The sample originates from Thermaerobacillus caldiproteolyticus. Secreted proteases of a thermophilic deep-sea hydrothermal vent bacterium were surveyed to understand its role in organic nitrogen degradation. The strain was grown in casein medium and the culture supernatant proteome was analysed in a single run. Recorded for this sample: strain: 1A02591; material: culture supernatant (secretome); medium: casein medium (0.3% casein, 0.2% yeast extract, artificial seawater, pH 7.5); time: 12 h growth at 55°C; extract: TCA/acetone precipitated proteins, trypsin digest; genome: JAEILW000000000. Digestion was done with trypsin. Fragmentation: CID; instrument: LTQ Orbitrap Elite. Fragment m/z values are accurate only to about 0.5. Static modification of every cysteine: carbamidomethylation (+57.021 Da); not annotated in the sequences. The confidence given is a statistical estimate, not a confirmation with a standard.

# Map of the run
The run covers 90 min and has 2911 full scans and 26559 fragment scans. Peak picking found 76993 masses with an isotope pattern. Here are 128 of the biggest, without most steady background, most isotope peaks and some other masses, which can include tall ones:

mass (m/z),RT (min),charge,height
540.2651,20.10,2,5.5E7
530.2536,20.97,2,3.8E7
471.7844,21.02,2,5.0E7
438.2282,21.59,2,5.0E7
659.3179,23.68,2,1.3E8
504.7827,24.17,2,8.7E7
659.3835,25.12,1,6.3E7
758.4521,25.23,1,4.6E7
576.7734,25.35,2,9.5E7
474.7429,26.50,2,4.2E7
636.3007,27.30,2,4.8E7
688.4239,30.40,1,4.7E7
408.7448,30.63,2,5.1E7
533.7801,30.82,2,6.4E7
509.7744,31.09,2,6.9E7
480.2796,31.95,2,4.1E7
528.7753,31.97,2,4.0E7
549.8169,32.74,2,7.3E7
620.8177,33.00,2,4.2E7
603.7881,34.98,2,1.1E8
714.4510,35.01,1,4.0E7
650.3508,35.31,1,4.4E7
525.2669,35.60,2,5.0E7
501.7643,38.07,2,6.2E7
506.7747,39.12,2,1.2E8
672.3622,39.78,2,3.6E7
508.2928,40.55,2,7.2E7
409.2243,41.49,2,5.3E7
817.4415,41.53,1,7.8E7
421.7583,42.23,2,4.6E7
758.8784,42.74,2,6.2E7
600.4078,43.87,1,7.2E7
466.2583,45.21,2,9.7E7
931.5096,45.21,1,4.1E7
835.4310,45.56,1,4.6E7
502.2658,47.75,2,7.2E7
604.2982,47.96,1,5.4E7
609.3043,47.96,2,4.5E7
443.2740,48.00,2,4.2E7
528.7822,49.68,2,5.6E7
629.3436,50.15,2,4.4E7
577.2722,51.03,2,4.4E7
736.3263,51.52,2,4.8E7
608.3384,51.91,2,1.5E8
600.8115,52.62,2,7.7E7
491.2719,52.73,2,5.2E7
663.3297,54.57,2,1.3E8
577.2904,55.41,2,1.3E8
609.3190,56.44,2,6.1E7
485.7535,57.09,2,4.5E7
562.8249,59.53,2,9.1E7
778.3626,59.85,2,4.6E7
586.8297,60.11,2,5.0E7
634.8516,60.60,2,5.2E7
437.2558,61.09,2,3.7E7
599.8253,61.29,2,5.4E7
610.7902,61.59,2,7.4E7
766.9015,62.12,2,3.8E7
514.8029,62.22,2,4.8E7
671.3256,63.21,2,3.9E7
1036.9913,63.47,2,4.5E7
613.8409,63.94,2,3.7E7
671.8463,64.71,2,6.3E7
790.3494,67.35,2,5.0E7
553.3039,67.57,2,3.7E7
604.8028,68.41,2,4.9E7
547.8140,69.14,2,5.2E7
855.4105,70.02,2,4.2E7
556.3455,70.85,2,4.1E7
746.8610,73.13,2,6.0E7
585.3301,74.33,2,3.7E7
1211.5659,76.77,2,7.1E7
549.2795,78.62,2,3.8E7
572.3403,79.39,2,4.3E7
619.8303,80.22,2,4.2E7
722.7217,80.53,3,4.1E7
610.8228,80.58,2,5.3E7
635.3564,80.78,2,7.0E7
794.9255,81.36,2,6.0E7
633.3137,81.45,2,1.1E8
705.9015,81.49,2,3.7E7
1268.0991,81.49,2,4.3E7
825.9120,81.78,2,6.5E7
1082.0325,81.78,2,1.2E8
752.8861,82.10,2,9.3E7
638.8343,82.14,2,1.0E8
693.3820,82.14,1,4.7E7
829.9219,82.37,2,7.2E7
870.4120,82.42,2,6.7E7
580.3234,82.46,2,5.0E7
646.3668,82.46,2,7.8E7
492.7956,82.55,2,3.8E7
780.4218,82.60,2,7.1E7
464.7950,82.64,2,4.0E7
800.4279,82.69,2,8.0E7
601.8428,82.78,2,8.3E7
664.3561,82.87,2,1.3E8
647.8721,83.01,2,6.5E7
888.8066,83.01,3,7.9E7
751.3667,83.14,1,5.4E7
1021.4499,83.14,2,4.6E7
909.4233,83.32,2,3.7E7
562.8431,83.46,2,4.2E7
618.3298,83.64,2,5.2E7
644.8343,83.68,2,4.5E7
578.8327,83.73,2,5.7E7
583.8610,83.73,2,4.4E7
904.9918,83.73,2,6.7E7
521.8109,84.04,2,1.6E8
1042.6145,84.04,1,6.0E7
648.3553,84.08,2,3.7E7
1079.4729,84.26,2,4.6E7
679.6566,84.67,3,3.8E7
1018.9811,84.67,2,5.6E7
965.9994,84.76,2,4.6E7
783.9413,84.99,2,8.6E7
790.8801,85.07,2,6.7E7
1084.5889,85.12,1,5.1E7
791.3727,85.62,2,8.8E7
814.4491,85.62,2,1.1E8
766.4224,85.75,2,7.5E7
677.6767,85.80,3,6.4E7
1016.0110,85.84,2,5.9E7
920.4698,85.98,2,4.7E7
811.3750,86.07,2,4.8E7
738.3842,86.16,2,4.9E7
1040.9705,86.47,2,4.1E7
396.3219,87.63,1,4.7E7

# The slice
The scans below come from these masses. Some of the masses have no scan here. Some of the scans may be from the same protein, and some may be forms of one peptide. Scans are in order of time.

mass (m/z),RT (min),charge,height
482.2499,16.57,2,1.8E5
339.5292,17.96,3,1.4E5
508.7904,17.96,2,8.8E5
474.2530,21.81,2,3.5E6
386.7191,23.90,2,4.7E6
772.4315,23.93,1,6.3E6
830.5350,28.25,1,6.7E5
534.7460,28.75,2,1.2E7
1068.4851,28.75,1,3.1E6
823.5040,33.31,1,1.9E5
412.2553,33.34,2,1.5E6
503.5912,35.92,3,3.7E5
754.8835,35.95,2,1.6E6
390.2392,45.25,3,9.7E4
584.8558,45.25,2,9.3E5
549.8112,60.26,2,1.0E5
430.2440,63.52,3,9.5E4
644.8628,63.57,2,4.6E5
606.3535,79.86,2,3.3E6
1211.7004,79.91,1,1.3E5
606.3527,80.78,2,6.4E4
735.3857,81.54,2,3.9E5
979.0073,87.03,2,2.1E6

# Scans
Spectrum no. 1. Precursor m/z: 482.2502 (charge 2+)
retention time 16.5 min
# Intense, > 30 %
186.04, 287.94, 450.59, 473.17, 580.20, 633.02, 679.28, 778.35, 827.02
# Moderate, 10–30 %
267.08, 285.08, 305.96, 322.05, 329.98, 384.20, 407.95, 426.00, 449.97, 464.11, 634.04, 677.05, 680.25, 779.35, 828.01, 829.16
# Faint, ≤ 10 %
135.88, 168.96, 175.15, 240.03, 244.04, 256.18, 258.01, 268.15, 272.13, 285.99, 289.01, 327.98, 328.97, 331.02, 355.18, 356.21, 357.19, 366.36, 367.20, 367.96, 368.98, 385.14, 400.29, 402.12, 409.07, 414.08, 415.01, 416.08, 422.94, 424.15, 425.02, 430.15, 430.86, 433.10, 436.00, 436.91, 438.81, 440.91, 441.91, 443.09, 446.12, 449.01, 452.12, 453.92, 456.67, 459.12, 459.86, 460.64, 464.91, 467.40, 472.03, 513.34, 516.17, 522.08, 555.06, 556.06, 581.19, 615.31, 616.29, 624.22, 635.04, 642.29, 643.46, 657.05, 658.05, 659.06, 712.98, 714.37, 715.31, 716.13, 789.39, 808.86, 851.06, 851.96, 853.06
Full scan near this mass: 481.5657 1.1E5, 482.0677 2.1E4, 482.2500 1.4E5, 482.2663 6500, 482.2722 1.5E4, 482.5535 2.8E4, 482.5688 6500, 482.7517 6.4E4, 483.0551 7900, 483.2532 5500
Sequence: GKVVEEM[Oxidation]R
How sure: very high, 99%
Could also be: nothing close
Assigned peaks: 679.28 y5, 778.35 y6, 473.17 parent-H2O^2, 580.20 y4, 186.04 b2, 285.08 b3, 779.35 y6 isotope, 680.25 y5 isotope, 267.08 b3-H2O, 322.05 y2, 384.20 b4, 642.29 b6, 581.19 y4 isotope, 513.34 b5, 168.96 b2-NH3, 367.20 b4-NH3, 433.10 y3-H2O, 175.15 y1, 643.46 b6 isotope, 385.14 b4 isotope, 789.39 b7

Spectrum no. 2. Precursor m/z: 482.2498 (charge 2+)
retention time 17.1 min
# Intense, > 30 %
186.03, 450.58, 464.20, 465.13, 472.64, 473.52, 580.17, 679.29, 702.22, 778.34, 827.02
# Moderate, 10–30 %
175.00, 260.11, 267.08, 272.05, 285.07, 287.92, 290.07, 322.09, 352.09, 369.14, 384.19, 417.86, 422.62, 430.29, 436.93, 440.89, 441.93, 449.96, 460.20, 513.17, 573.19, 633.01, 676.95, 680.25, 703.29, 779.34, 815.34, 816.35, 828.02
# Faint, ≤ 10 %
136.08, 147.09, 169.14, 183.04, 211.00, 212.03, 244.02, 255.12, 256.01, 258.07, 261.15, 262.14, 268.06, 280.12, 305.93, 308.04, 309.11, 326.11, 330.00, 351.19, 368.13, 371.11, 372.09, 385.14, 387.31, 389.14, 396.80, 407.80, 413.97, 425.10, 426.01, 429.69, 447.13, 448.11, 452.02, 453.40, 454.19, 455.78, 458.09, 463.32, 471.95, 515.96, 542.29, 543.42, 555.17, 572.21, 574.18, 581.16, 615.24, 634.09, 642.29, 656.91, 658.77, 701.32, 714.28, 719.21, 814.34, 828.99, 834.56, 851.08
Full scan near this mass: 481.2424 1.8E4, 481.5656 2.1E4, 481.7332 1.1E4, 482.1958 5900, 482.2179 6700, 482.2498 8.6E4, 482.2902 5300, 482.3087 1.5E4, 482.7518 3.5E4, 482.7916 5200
Same precursor as scan 1. Recurring here: scan 1's b4, b5, b6, y1, y2, y4, y5 and y6.
Sequence: GKVVEEM[Oxidation]R
How sure: very high, 99%
Could also be: nothing close
Assigned peaks: 778.34 y6, 679.29 y5, 186.03 b2, 580.17 y4, 285.07 b3, 779.34 y6 isotope, 267.08 b3-H2O, 680.25 y5 isotope, 384.19 b4, 175.00 y1, 322.09 y2, 513.17 b5, 642.29 b6, 581.16 y4 isotope

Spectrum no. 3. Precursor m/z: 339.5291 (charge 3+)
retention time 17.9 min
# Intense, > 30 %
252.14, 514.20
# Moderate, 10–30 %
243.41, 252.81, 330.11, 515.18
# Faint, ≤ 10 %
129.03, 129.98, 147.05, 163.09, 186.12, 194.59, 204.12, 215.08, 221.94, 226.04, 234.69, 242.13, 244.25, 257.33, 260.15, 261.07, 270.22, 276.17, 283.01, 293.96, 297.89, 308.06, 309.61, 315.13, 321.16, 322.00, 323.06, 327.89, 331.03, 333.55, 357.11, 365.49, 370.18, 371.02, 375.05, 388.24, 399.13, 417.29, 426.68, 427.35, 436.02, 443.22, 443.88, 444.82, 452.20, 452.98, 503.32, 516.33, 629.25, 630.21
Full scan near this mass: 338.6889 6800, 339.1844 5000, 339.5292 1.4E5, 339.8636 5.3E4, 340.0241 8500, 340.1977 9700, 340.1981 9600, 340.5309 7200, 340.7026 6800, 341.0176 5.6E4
Sequence: IREDDKLK
How sure: very high, 99%
Could also be: nothing close
Assigned peaks: 252.14 y4^2, 514.20 b4, 515.18 b4 isotope, 194.59 y3^2, 260.15 y2, 436.02 b7^2, 129.03 y1-H2O, 629.25 b5, 452.20 y7^2, 147.05 y1, 309.61 y5^2, 388.24 y3, 399.13 b3, 630.21 b5 isotope

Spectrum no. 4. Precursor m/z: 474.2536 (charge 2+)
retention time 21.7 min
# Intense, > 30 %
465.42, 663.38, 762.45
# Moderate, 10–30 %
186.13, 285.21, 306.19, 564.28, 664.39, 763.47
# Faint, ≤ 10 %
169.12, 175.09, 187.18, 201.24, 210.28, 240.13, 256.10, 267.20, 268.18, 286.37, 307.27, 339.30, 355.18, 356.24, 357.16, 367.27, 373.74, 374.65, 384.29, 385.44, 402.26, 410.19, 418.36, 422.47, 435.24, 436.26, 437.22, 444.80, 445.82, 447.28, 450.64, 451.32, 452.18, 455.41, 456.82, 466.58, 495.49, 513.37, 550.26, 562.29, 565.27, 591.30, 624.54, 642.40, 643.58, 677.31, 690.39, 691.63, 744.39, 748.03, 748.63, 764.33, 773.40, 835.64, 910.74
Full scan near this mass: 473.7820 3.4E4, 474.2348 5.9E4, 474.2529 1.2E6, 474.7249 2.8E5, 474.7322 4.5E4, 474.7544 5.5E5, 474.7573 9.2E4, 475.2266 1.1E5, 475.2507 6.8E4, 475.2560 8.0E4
Compared with scan 2, the neutral mass is about 15.99 Da lighter. Recurring here: that scan's b2, b3, b4, b5 and b6. Moved by the same mass: that scan's y2 to 306.19, y4 to 564.28, y5 to 663.38, y6 to 762.45.
Sequence: GKVVEEMR
How sure: very high, 99%
Could also be: nothing close
Assigned peaks: 465.42 parent-H2O^2, 762.45 y6, 663.38 y5, 763.47 y6 isotope, 564.28 y4, 186.13 b2, 664.39 y5 isotope, 306.19 y2, 285.21 b3, 267.20 b3-H2O, 384.29 b4, 642.40 b6, 565.27 y4 isotope, 435.24 y3, 513.37 b5, 436.26 y3 isotope, 643.58 b6 isotope, 385.44 b4 isotope

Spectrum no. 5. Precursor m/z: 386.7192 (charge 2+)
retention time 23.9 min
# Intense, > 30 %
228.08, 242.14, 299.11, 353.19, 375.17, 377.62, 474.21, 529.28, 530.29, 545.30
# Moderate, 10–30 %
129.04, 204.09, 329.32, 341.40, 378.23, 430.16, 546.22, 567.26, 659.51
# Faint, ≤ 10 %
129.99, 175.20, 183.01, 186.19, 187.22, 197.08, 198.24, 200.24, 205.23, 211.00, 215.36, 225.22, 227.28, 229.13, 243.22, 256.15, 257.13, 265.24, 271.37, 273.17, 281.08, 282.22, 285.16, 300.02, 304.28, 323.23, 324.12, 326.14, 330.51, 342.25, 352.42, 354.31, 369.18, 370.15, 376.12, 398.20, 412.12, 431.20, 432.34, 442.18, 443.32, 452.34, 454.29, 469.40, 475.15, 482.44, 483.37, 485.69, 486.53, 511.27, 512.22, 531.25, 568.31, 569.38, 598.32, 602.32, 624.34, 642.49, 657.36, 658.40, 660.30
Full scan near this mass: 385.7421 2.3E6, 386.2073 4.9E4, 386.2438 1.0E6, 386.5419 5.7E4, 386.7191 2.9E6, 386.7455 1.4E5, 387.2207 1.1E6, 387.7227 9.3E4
Sequence: LNAVAER
How sure: high, 95%
Could also be: nothing close
Assigned peaks: 545.30 y5, 375.17 y3, 228.08 b2, 377.62 parent-H2O^2, 474.21 y4, 299.11 b3, 546.22 y5 isotope, 398.20 b4, 211.00 b2-NH3, 376.12 y3 isotope, 175.20 y1, 475.15 y4 isotope, 281.08 b3-H2O

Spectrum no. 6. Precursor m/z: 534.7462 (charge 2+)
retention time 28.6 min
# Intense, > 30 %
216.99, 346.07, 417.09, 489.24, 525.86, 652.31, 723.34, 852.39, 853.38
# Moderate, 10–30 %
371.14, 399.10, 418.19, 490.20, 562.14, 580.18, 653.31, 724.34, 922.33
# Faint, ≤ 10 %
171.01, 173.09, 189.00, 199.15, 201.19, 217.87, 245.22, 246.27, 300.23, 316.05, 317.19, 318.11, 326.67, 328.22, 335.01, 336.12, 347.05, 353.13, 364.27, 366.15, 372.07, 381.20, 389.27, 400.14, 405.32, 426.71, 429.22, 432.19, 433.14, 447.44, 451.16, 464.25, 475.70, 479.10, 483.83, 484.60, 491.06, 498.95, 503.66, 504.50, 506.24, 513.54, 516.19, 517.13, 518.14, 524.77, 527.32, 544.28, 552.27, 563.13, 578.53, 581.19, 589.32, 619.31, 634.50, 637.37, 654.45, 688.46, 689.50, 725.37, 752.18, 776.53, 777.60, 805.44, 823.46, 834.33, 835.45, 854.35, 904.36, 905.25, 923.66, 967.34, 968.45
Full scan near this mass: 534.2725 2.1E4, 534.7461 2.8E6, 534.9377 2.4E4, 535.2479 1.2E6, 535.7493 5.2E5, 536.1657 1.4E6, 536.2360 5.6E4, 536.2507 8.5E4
Sequence: TDEAYGDAVK
How sure: very high, 99%
Could also be: nothing close
Assigned peaks: 652.31 y6, 852.39 y8, 489.24 y5, 723.34 y7, 525.86 parent-H2O^2, 216.99 b2, 853.38 y8 isotope, 417.09 b4, 346.07 b3, 653.31 y6 isotope, 724.34 y7 isotope, 580.18 b5, 490.20 y5 isotope, 399.10 b4-H2O, 418.19 b4 isotope, 562.14 b5-H2O, 922.33 b9, 432.19 y4, 189.00 a2, 317.19 y3, 581.19 b5 isotope, 967.34 y9, 904.36 b9-H2O, 328.22 b3-H2O, 563.13 b5-H2O isotope, 834.33 y8-H2O, 752.18 b7, 199.15 b2-H2O, 426.71 y8^2, 326.67 y6^2, 968.45 y9 isotope, 246.27 y2, 433.14 y4 isotope, 905.25 b9-H2O isotope

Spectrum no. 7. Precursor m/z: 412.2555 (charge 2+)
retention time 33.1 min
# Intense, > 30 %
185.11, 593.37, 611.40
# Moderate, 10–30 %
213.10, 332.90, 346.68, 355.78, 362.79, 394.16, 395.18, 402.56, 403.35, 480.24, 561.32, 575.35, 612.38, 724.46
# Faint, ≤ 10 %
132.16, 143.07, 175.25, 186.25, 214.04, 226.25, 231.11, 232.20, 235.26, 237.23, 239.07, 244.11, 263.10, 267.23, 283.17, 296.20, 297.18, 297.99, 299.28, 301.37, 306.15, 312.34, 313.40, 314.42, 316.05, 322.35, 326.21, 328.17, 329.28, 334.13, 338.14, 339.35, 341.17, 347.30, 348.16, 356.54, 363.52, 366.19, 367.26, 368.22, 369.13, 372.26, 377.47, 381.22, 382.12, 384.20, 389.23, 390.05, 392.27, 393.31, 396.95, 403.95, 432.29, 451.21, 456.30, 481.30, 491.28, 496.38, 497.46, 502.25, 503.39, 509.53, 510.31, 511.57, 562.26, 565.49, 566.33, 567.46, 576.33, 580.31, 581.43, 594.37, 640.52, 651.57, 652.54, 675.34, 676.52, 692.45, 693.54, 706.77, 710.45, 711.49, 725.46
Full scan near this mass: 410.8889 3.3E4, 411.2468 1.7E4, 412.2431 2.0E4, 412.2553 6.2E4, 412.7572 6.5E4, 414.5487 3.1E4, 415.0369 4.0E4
Sequence: VIDKHVL
How sure: very high, 99%
Could also be: nothing close
Assigned peaks: 611.40 y5, 185.11 a2, 593.37 b5, 612.38 y5 isotope, 346.68 b6^2, 575.35 b5-H2O, 403.35 parent-H2O^2, 213.10 b2, 362.79 y6^2, 724.46 y6, 692.45 b6, 368.22 y3, 231.11 y2, 496.38 y4, 328.17 b3, 725.46 y6 isotope, 693.54 b6 isotope, 132.16 y1, 497.46 y4 isotope

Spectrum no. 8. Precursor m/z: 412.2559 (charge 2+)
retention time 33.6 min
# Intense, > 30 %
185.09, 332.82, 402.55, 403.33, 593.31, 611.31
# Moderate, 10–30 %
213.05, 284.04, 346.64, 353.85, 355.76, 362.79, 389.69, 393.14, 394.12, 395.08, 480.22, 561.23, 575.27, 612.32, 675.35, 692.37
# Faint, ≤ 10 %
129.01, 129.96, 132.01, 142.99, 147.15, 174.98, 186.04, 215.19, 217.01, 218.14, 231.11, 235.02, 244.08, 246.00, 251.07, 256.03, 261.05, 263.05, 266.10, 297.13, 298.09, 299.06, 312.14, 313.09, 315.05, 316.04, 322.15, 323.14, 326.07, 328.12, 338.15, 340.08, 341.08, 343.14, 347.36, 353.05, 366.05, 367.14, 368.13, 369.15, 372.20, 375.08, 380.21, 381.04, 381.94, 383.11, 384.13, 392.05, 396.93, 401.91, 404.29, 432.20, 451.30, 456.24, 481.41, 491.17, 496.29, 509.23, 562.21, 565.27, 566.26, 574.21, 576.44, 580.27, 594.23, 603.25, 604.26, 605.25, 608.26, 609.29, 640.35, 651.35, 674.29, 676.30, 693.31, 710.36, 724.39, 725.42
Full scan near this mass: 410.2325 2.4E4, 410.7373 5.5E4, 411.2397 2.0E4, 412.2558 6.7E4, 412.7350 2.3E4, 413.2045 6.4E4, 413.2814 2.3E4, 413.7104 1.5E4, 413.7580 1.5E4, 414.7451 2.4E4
The same precursor as scan 7. Recurring here: scan 7's b6^2, y1, y2, y3, y4, y5, y6 and y6^2.
Sequence: VIDKHVL
How sure: very high, 99%
Could also be: nothing close
Assigned peaks: 611.31 y5, 403.33 parent-H2O^2, 185.09 a2, 593.31 b5, 346.64 b6^2, 612.32 y5 isotope, 575.27 b5-H2O, 213.05 b2, 675.35 b6-NH3, 362.79 y6^2, 692.37 b6, 368.13 y3, 594.23 b5 isotope, 724.39 y6, 231.11 y2, 496.29 y4, 693.31 b6 isotope, 576.44 b5-H2O isotope, 676.30 b6-NH3 isotope, 328.12 b3, 725.42 y6 isotope, 456.24 b4, 132.01 y1

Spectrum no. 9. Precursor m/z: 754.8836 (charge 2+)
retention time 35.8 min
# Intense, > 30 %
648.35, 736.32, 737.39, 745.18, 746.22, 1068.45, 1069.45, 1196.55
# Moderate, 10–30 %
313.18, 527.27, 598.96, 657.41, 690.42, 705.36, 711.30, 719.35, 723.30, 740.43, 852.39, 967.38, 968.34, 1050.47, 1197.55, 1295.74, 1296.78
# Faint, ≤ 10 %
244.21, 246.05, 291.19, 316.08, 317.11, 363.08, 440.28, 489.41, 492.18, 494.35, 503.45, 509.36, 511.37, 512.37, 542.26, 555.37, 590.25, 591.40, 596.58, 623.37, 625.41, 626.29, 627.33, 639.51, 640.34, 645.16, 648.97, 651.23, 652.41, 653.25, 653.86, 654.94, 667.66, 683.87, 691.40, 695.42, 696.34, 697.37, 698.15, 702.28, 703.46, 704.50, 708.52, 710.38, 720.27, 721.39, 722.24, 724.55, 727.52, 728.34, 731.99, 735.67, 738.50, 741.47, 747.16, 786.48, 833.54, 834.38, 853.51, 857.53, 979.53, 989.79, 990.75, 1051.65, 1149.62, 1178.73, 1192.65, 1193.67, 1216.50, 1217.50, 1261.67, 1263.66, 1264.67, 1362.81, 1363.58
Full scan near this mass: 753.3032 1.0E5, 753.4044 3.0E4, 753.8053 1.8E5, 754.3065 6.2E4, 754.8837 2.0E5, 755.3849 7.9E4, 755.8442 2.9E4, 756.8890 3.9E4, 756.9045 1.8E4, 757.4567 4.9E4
Compared with scan 6, this peptide measures about 440.27 Da heavier. The peaks in common include scan 6's y3, y6, y7, y8 and y9. Shifted by that mass: scan 6's b2 to 657.41 (b6 here), b3 to 786.48 (b7 here), b4 to 857.53 (b8 here), b7 to 1192.65 (b11 here).
Sequence: NVVKTDEAYGDAVK
How sure: very high, 99%
Could also be: nothing close
Assigned peaks: 1068.45 y10, 648.35 y12^2, 1196.55 y11, 1069.45 y10 isotope, 598.96 y11^2, 967.38 y9, 1197.55 y11 isotope, 705.36 y7-H2O, 313.18 b3, 723.30 y7, 852.39 y8, 1295.74 y12, 968.34 y9 isotope, 657.41 b6, 1050.47 y10-H2O, 1296.78 y12 isotope, 317.11 y3, 1192.65 b11, 652.41 y6, 639.51 y12-H2O^2 or b6-H2O, 834.38 y8-H2O, 1193.67 b11 isotope, 542.26 b5, 853.51 y8 isotope, 1263.66 b12, 1051.65 y10-H2O isotope, 857.53 b8, 1264.67 b12 isotope, 786.48 b7

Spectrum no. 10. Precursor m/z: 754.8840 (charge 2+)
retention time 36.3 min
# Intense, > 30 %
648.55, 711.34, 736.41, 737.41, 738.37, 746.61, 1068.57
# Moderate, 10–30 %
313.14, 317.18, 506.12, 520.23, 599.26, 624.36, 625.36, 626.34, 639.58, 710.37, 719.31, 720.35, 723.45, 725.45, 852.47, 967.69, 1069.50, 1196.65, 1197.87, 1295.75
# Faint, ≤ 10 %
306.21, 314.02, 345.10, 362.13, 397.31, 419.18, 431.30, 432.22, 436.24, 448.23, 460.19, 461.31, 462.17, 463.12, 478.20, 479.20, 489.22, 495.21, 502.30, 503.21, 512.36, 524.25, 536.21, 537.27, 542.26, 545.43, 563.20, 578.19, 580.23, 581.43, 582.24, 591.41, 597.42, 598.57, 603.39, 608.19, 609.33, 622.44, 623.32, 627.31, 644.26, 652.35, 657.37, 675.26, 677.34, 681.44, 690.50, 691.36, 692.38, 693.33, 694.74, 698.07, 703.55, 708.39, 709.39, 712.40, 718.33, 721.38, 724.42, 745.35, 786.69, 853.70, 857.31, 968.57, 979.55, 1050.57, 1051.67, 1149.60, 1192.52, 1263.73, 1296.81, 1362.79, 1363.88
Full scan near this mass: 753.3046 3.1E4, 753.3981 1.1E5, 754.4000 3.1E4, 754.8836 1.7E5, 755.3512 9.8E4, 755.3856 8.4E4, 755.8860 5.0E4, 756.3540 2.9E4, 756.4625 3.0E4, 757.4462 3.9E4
Same precursor as scan 9. Shared peaks include scan 9's y6, y7, y8, y9, y10, y11, y12 and y12^2.
Sequence: NVVKTDEAYGDAVK
How sure: very high, 99%
Could also be: nothing close
Assigned peaks: 1068.57 y10, 648.55 y12^2, 1069.50 y10 isotope, 1196.65 y11, 967.69 y9, 723.45 y7, 1295.75 y12, 852.47 y8, 313.14 b3, 639.58 y12-H2O^2 or b6-H2O, 317.18 y3, 1192.52 b11, 1050.57 y10-H2O, 489.22 y5, 1296.81 y12 isotope, 652.35 y6, 968.57 y9 isotope, 657.37 b6, 1263.73 b12, 432.22 y4, 1051.67 y10-H2O isotope, 1362.79 b13, 724.42 y7 isotope

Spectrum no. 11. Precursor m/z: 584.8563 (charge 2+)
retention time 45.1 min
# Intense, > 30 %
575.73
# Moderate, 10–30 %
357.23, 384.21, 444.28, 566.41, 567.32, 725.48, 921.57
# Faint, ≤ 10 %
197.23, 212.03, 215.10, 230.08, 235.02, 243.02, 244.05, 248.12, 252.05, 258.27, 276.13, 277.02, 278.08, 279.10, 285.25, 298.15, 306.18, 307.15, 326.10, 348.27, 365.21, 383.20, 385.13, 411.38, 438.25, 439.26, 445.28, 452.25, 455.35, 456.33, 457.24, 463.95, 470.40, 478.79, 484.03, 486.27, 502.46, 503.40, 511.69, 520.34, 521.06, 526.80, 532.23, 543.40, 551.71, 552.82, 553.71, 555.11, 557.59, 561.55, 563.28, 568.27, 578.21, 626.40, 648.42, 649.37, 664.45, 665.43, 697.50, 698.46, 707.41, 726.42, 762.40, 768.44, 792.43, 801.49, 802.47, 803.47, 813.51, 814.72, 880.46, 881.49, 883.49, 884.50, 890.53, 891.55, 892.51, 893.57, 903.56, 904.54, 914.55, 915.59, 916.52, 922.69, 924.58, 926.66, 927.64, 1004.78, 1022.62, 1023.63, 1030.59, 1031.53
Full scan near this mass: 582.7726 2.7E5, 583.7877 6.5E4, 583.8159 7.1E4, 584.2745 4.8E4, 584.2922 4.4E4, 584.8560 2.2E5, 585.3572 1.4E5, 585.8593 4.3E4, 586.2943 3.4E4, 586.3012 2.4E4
Sequence: EILNRVPVTK
How sure: very high, 99%
Could also be: nothing close
Assigned peaks: 575.73 parent-H2O^2, 725.48 b6, 444.28 y4, 921.57 b8, 1022.62 b9, 922.69 b8 isotope, 926.66 y8, 470.40 b4, 248.12 y2, 726.42 b6 isotope, 626.40 b5, 707.41 b6-H2O, 903.56 b8-H2O, 1023.63 b9 isotope, 813.51 y7, 927.64 y8 isotope, 215.10 a2, 452.25 b4-H2O, 697.50 a6, 445.28 y4 isotope, 543.40 y5

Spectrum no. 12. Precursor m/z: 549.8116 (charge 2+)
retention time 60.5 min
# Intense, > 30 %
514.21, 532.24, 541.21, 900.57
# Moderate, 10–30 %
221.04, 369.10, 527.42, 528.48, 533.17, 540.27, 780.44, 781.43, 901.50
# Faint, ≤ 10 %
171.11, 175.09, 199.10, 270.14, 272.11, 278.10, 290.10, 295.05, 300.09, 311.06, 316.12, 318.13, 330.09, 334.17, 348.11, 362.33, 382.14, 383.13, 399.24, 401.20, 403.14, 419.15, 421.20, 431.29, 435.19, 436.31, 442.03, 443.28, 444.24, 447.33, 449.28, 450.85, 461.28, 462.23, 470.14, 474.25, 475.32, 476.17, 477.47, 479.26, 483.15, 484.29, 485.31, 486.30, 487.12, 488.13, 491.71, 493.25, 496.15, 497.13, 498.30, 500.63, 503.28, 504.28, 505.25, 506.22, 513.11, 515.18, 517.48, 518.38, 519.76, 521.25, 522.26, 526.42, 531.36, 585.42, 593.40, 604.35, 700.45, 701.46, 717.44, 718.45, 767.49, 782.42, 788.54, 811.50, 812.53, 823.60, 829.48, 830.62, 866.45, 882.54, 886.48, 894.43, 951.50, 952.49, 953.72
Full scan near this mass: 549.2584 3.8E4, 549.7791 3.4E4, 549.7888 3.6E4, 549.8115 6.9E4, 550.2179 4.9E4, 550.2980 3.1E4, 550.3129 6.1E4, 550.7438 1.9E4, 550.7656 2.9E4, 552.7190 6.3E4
Sequence: VVAEDSPLLR
How sure: very high, 99%
Could also be: nothing close
Assigned peaks: 541.21 parent-H2O^2, 514.21 b5, 900.57 y8, 901.50 y8 isotope, 496.15 b5-H2O, 700.45 y6, 401.20 y3, 829.48 y7, 199.10 b2, 515.18 b5 isotope, 498.30 y4, 171.11 a2, 830.62 y7 isotope, 585.42 y5, 270.14 b3, 701.46 y6 isotope, 175.09 y1, 497.13 b5-H2O isotope, 399.24 b4

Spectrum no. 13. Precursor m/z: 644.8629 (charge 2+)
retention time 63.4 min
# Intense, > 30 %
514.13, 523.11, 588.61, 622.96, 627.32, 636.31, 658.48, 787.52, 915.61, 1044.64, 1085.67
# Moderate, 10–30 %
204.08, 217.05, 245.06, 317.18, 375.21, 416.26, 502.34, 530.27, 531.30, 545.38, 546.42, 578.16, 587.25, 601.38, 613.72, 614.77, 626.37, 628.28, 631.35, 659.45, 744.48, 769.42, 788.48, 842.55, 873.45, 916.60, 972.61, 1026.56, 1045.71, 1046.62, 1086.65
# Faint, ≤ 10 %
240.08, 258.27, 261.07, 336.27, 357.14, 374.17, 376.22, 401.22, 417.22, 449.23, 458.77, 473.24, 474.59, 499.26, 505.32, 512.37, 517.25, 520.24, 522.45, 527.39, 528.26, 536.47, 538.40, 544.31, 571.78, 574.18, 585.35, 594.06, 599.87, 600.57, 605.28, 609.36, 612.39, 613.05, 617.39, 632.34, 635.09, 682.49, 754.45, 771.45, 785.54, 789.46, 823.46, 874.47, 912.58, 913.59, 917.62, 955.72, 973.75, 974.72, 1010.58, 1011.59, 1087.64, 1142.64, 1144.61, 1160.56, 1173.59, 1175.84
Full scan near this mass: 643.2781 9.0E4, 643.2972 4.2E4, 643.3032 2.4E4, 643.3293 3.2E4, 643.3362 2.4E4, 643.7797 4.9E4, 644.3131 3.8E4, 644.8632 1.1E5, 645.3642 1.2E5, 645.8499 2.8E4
Sequence: LMEKEIEVLGK
How sure: very high, 99%
Could also be: nothing close
Assigned peaks: 636.31 parent-H2O^2, 787.52 y7, 588.61 y10^2, 1044.64 y9, 915.61 y8, 658.48 y6, 523.11 y9^2, 1085.67 b9, 788.48 y7 isotope, 545.38 y5, 416.26 y4, 1045.71 y9 isotope, 972.61 b8, 916.60 y8 isotope, 659.45 y6 isotope, 317.18 y3, 873.45 b7, 1086.65 b9 isotope, 631.35 b5, 744.48 b6, 245.06 b2, 502.34 b4, 204.08 y2, 546.42 y5 isotope, 1142.64 b10, 374.17 b3, 973.75 b8 isotope, 632.34 b5 isotope, 417.22 y4 isotope, 874.47 b7 isotope, 528.26 y5-NH3, 527.39 y5-H2O

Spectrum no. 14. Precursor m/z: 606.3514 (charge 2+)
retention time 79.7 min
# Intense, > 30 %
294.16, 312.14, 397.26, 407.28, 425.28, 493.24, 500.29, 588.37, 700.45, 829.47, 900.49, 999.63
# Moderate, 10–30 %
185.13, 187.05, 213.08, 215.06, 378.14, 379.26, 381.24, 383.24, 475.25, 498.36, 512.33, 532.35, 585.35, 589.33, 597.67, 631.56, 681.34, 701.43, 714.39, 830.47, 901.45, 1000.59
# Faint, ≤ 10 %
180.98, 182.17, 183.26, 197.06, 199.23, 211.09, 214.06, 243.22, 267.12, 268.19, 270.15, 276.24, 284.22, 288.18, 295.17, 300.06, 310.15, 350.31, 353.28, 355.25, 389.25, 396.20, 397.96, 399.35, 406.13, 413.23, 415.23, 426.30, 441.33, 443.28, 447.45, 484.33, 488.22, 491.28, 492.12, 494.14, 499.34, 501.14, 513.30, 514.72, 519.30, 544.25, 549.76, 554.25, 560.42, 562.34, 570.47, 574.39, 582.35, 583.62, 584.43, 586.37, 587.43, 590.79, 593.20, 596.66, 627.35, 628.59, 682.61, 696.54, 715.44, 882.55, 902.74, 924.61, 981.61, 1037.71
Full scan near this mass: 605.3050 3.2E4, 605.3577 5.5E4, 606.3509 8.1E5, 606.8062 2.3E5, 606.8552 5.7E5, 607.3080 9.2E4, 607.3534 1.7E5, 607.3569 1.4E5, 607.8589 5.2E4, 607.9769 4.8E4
Against scan 12, the neutral mass is about 113.08 Da heavier. The peaks in common include that scan's y4, y5, y6, y7 and y8. Moved by the same mass: that scan's b2 to 312.14 (b3 here), b3 to 383.24 (b4 here), b4 to 512.33 (b5 here), b5 to 627.35 (b6 here), y1 to 288.18 (y2 here).
Sequence: LVVAEDSPLLR
How sure: very high, 99%
Could also be: nothing close
Assigned peaks: 312.14 b3, 999.63 y9, 900.49 y8, 700.45 y6, 829.47 y7, 294.16 b3-H2O, 500.29 y9^2, 1000.59 y9 isotope, 901.45 y8 isotope, 585.35 y5, 213.08 b2, 498.36 y4, 185.13 a2, 512.33 b5, 597.67 parent-H2O^2, 383.24 b4, 714.39 b7, 830.47 y7 isotope, 701.43 y6 isotope, 491.28 y9-H2O^2, 586.37 y5 isotope, 627.35 b6, 1037.71 b10, 499.34 y4 isotope, 284.22 a3, 882.55 y8-H2O, 484.33 a5, 981.61 y9-H2O, 513.30 b5 isotope, 355.25 a4, 715.44 b7 isotope, 288.18 y2, 924.61 b9

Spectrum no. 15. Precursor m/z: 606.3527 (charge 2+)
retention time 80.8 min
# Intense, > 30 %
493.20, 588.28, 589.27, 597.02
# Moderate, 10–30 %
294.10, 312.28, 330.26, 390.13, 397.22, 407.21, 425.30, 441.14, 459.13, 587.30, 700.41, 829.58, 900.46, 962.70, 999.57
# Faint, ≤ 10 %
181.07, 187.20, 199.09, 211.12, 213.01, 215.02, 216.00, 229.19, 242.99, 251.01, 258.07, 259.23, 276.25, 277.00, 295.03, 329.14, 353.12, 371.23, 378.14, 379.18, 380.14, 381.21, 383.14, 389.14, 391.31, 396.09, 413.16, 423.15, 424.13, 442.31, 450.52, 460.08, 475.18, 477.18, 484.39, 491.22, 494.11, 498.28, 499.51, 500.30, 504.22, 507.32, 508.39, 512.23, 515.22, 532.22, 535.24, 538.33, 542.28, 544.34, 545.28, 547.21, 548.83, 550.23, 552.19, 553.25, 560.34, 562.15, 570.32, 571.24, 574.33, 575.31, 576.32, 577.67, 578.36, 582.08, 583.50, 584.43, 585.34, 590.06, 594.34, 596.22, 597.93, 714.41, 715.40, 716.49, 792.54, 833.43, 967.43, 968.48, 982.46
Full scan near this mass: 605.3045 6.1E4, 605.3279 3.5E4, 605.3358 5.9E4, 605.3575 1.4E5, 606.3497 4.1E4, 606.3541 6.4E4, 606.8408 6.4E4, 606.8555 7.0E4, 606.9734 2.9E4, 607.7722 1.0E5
Same precursor as scan 14. Shared peaks include scan 14's b7, y4, y5, y6, y7, y8, y9 and y9^2.
Sequence: LVVAEDSPLLR
How sure: very high, 99%
Could also be: nothing close
Assigned peaks: 597.02 parent-H2O^2, 312.28 b3, 294.10 b3-H2O, 999.57 y9, 900.46 y8, 700.41 y6, 829.58 y7, 500.30 y9^2, 585.34 y5, 498.28 y4, 714.41 b7, 512.23 b5

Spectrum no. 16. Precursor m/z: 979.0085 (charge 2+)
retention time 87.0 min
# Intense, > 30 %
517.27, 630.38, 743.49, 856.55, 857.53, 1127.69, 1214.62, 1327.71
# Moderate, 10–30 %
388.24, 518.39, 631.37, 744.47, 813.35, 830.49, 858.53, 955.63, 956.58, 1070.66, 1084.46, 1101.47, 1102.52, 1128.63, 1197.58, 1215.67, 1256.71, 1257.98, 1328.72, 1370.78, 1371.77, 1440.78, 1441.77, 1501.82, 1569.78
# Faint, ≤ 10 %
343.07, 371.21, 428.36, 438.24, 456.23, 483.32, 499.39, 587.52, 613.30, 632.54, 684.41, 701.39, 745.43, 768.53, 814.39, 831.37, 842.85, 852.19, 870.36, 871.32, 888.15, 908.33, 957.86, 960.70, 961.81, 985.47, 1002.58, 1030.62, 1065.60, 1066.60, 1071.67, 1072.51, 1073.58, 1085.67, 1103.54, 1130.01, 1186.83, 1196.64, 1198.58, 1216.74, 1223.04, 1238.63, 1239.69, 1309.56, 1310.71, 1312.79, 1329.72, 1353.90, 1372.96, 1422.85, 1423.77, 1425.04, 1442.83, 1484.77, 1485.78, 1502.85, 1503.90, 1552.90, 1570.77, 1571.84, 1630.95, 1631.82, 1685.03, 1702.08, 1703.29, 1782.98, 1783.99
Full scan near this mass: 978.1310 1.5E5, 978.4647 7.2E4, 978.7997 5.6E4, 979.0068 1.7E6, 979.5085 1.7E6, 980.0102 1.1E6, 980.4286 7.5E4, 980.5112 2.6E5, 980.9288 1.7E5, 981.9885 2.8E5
Sequence: AAIAEMNEGDVLLLENVR
How sure: very high, 99%
Could also be: nothing close
Assigned peaks: 630.38 y5, 743.49 y6, 856.55 y7, 517.27 y4, 1127.69 y10, 1327.71 b13, 1214.62 b12, 857.53 y7 isotope, 1101.47 b11, 1328.72 b13 isotope, 1128.63 y10 isotope, 631.37 y5 isotope, 1370.78 y12, 1441.77 b14 isotope, 1440.78 b14, 744.47 y6 isotope, 1215.67 b12 isotope, 1256.71 y11, 1084.46 b11-NH3, 1371.77 y12 isotope, 1501.82 y13, 955.63 y8, 518.39 y4 isotope, 830.49 b8, 388.24 y3, 1197.58 b12-NH3, 813.35 b8-NH3, 1102.52 b11 isotope, 1070.66 y9, 1569.78 b15, 1570.77 b15 isotope, 1310.71 b13-NH3, 908.33 y16^2, 1502.85 y13 isotope, 1782.98 b17, 1198.58 b12-NH3 isotope, 1631.82 y14 isotope, 1423.77 b14-NH3, 1783.99 b17 isotope, 1196.64 b12-H2O, 1630.95 y14, 1002.58 b10, 684.41 b7-NH3, 831.37 b8 isotope, 456.23 b5, 870.36 b9-NH3, 1071.67 y9 isotope, 613.30 y5-NH3, 1422.85 b14-H2O, 701.39 b7, 814.39 b8-NH3 isotope, 1485.78 y13-NH3 isotope, 499.39 y4-H2O, 985.47 b10-NH3, 1238.63 y11-H2O, 1484.77 y13-NH3, 871.32 b9-NH3 isotope, 438.24 b5-H2O, 428.36 a5, 371.21 y3-NH3

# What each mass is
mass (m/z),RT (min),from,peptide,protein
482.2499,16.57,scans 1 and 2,GKVVEEM[Oxidation]R,pgk
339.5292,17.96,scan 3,IREDDKLK,Two-component system chemotaxis response regulator CheV (A0A7V9Z530)
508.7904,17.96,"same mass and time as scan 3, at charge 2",IREDDKLK,Two-component system chemotaxis response regulator CheV (A0A7V9Z530)
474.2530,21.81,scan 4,GKVVEEMR,pgk
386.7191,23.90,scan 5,LNAVAER,pgk
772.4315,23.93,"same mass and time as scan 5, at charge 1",LNAVAER,pgk
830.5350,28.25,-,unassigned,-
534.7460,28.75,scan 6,TDEAYGDAVK,pgk
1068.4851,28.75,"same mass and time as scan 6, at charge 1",TDEAYGDAVK,pgk
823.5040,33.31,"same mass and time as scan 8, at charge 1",VIDKHVL,Two-component system chemotaxis response regulator CheV (A0A7V9Z530)
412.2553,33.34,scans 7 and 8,VIDKHVL,Two-component system chemotaxis response regulator CheV (A0A7V9Z530)
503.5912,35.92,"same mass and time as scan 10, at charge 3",NVVKTDEAYGDAVK,pgk
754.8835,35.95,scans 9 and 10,NVVKTDEAYGDAVK,pgk
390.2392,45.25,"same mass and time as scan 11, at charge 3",EILNRVPVTK,Two-component system chemotaxis response regulator CheV (A0A7V9Z530)
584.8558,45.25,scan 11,EILNRVPVTK,Two-component system chemotaxis response regulator CheV (A0A7V9Z530)
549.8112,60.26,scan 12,VVAEDSPLLR,Two-component system chemotaxis response regulator CheV (A0A7V9Z530)
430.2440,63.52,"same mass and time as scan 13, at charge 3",LMEKEIEVLGK,pgk
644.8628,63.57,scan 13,LMEKEIEVLGK,pgk
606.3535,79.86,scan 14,LVVAEDSPLLR,Two-component system chemotaxis response regulator CheV (A0A7V9Z530)
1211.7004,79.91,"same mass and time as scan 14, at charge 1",LVVAEDSPLLR,Two-component system chemotaxis response regulator CheV (A0A7V9Z530)
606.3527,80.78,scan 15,LVVAEDSPLLR,Two-component system chemotaxis response regulator CheV (A0A7V9Z530)
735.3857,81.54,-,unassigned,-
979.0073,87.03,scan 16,AAIAEMNEGDVLLLENVR,pgk

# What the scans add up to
- Scans 1, 2, 4, 5, 6, 9, 10, 13 and 16: 6 peptides of Phosphoglycerate kinase (pgk, A0A7W0C0J8, Thermaerobacillus caldiproteolyticus). These scans cover residues 65-79, 87-118 and 170-180 of its 394 residues.
- Scans 3, 7, 8, 11, 12, 14 and 15: 5 peptides of Two-component system chemotaxis response regulator CheV (HNR31_000954, A0A7V9Z530, Thermaerobacillus caldiproteolyticus). These scans cover residues 37-46, 176-186, 249-256 and 295-301 of its 301 residues.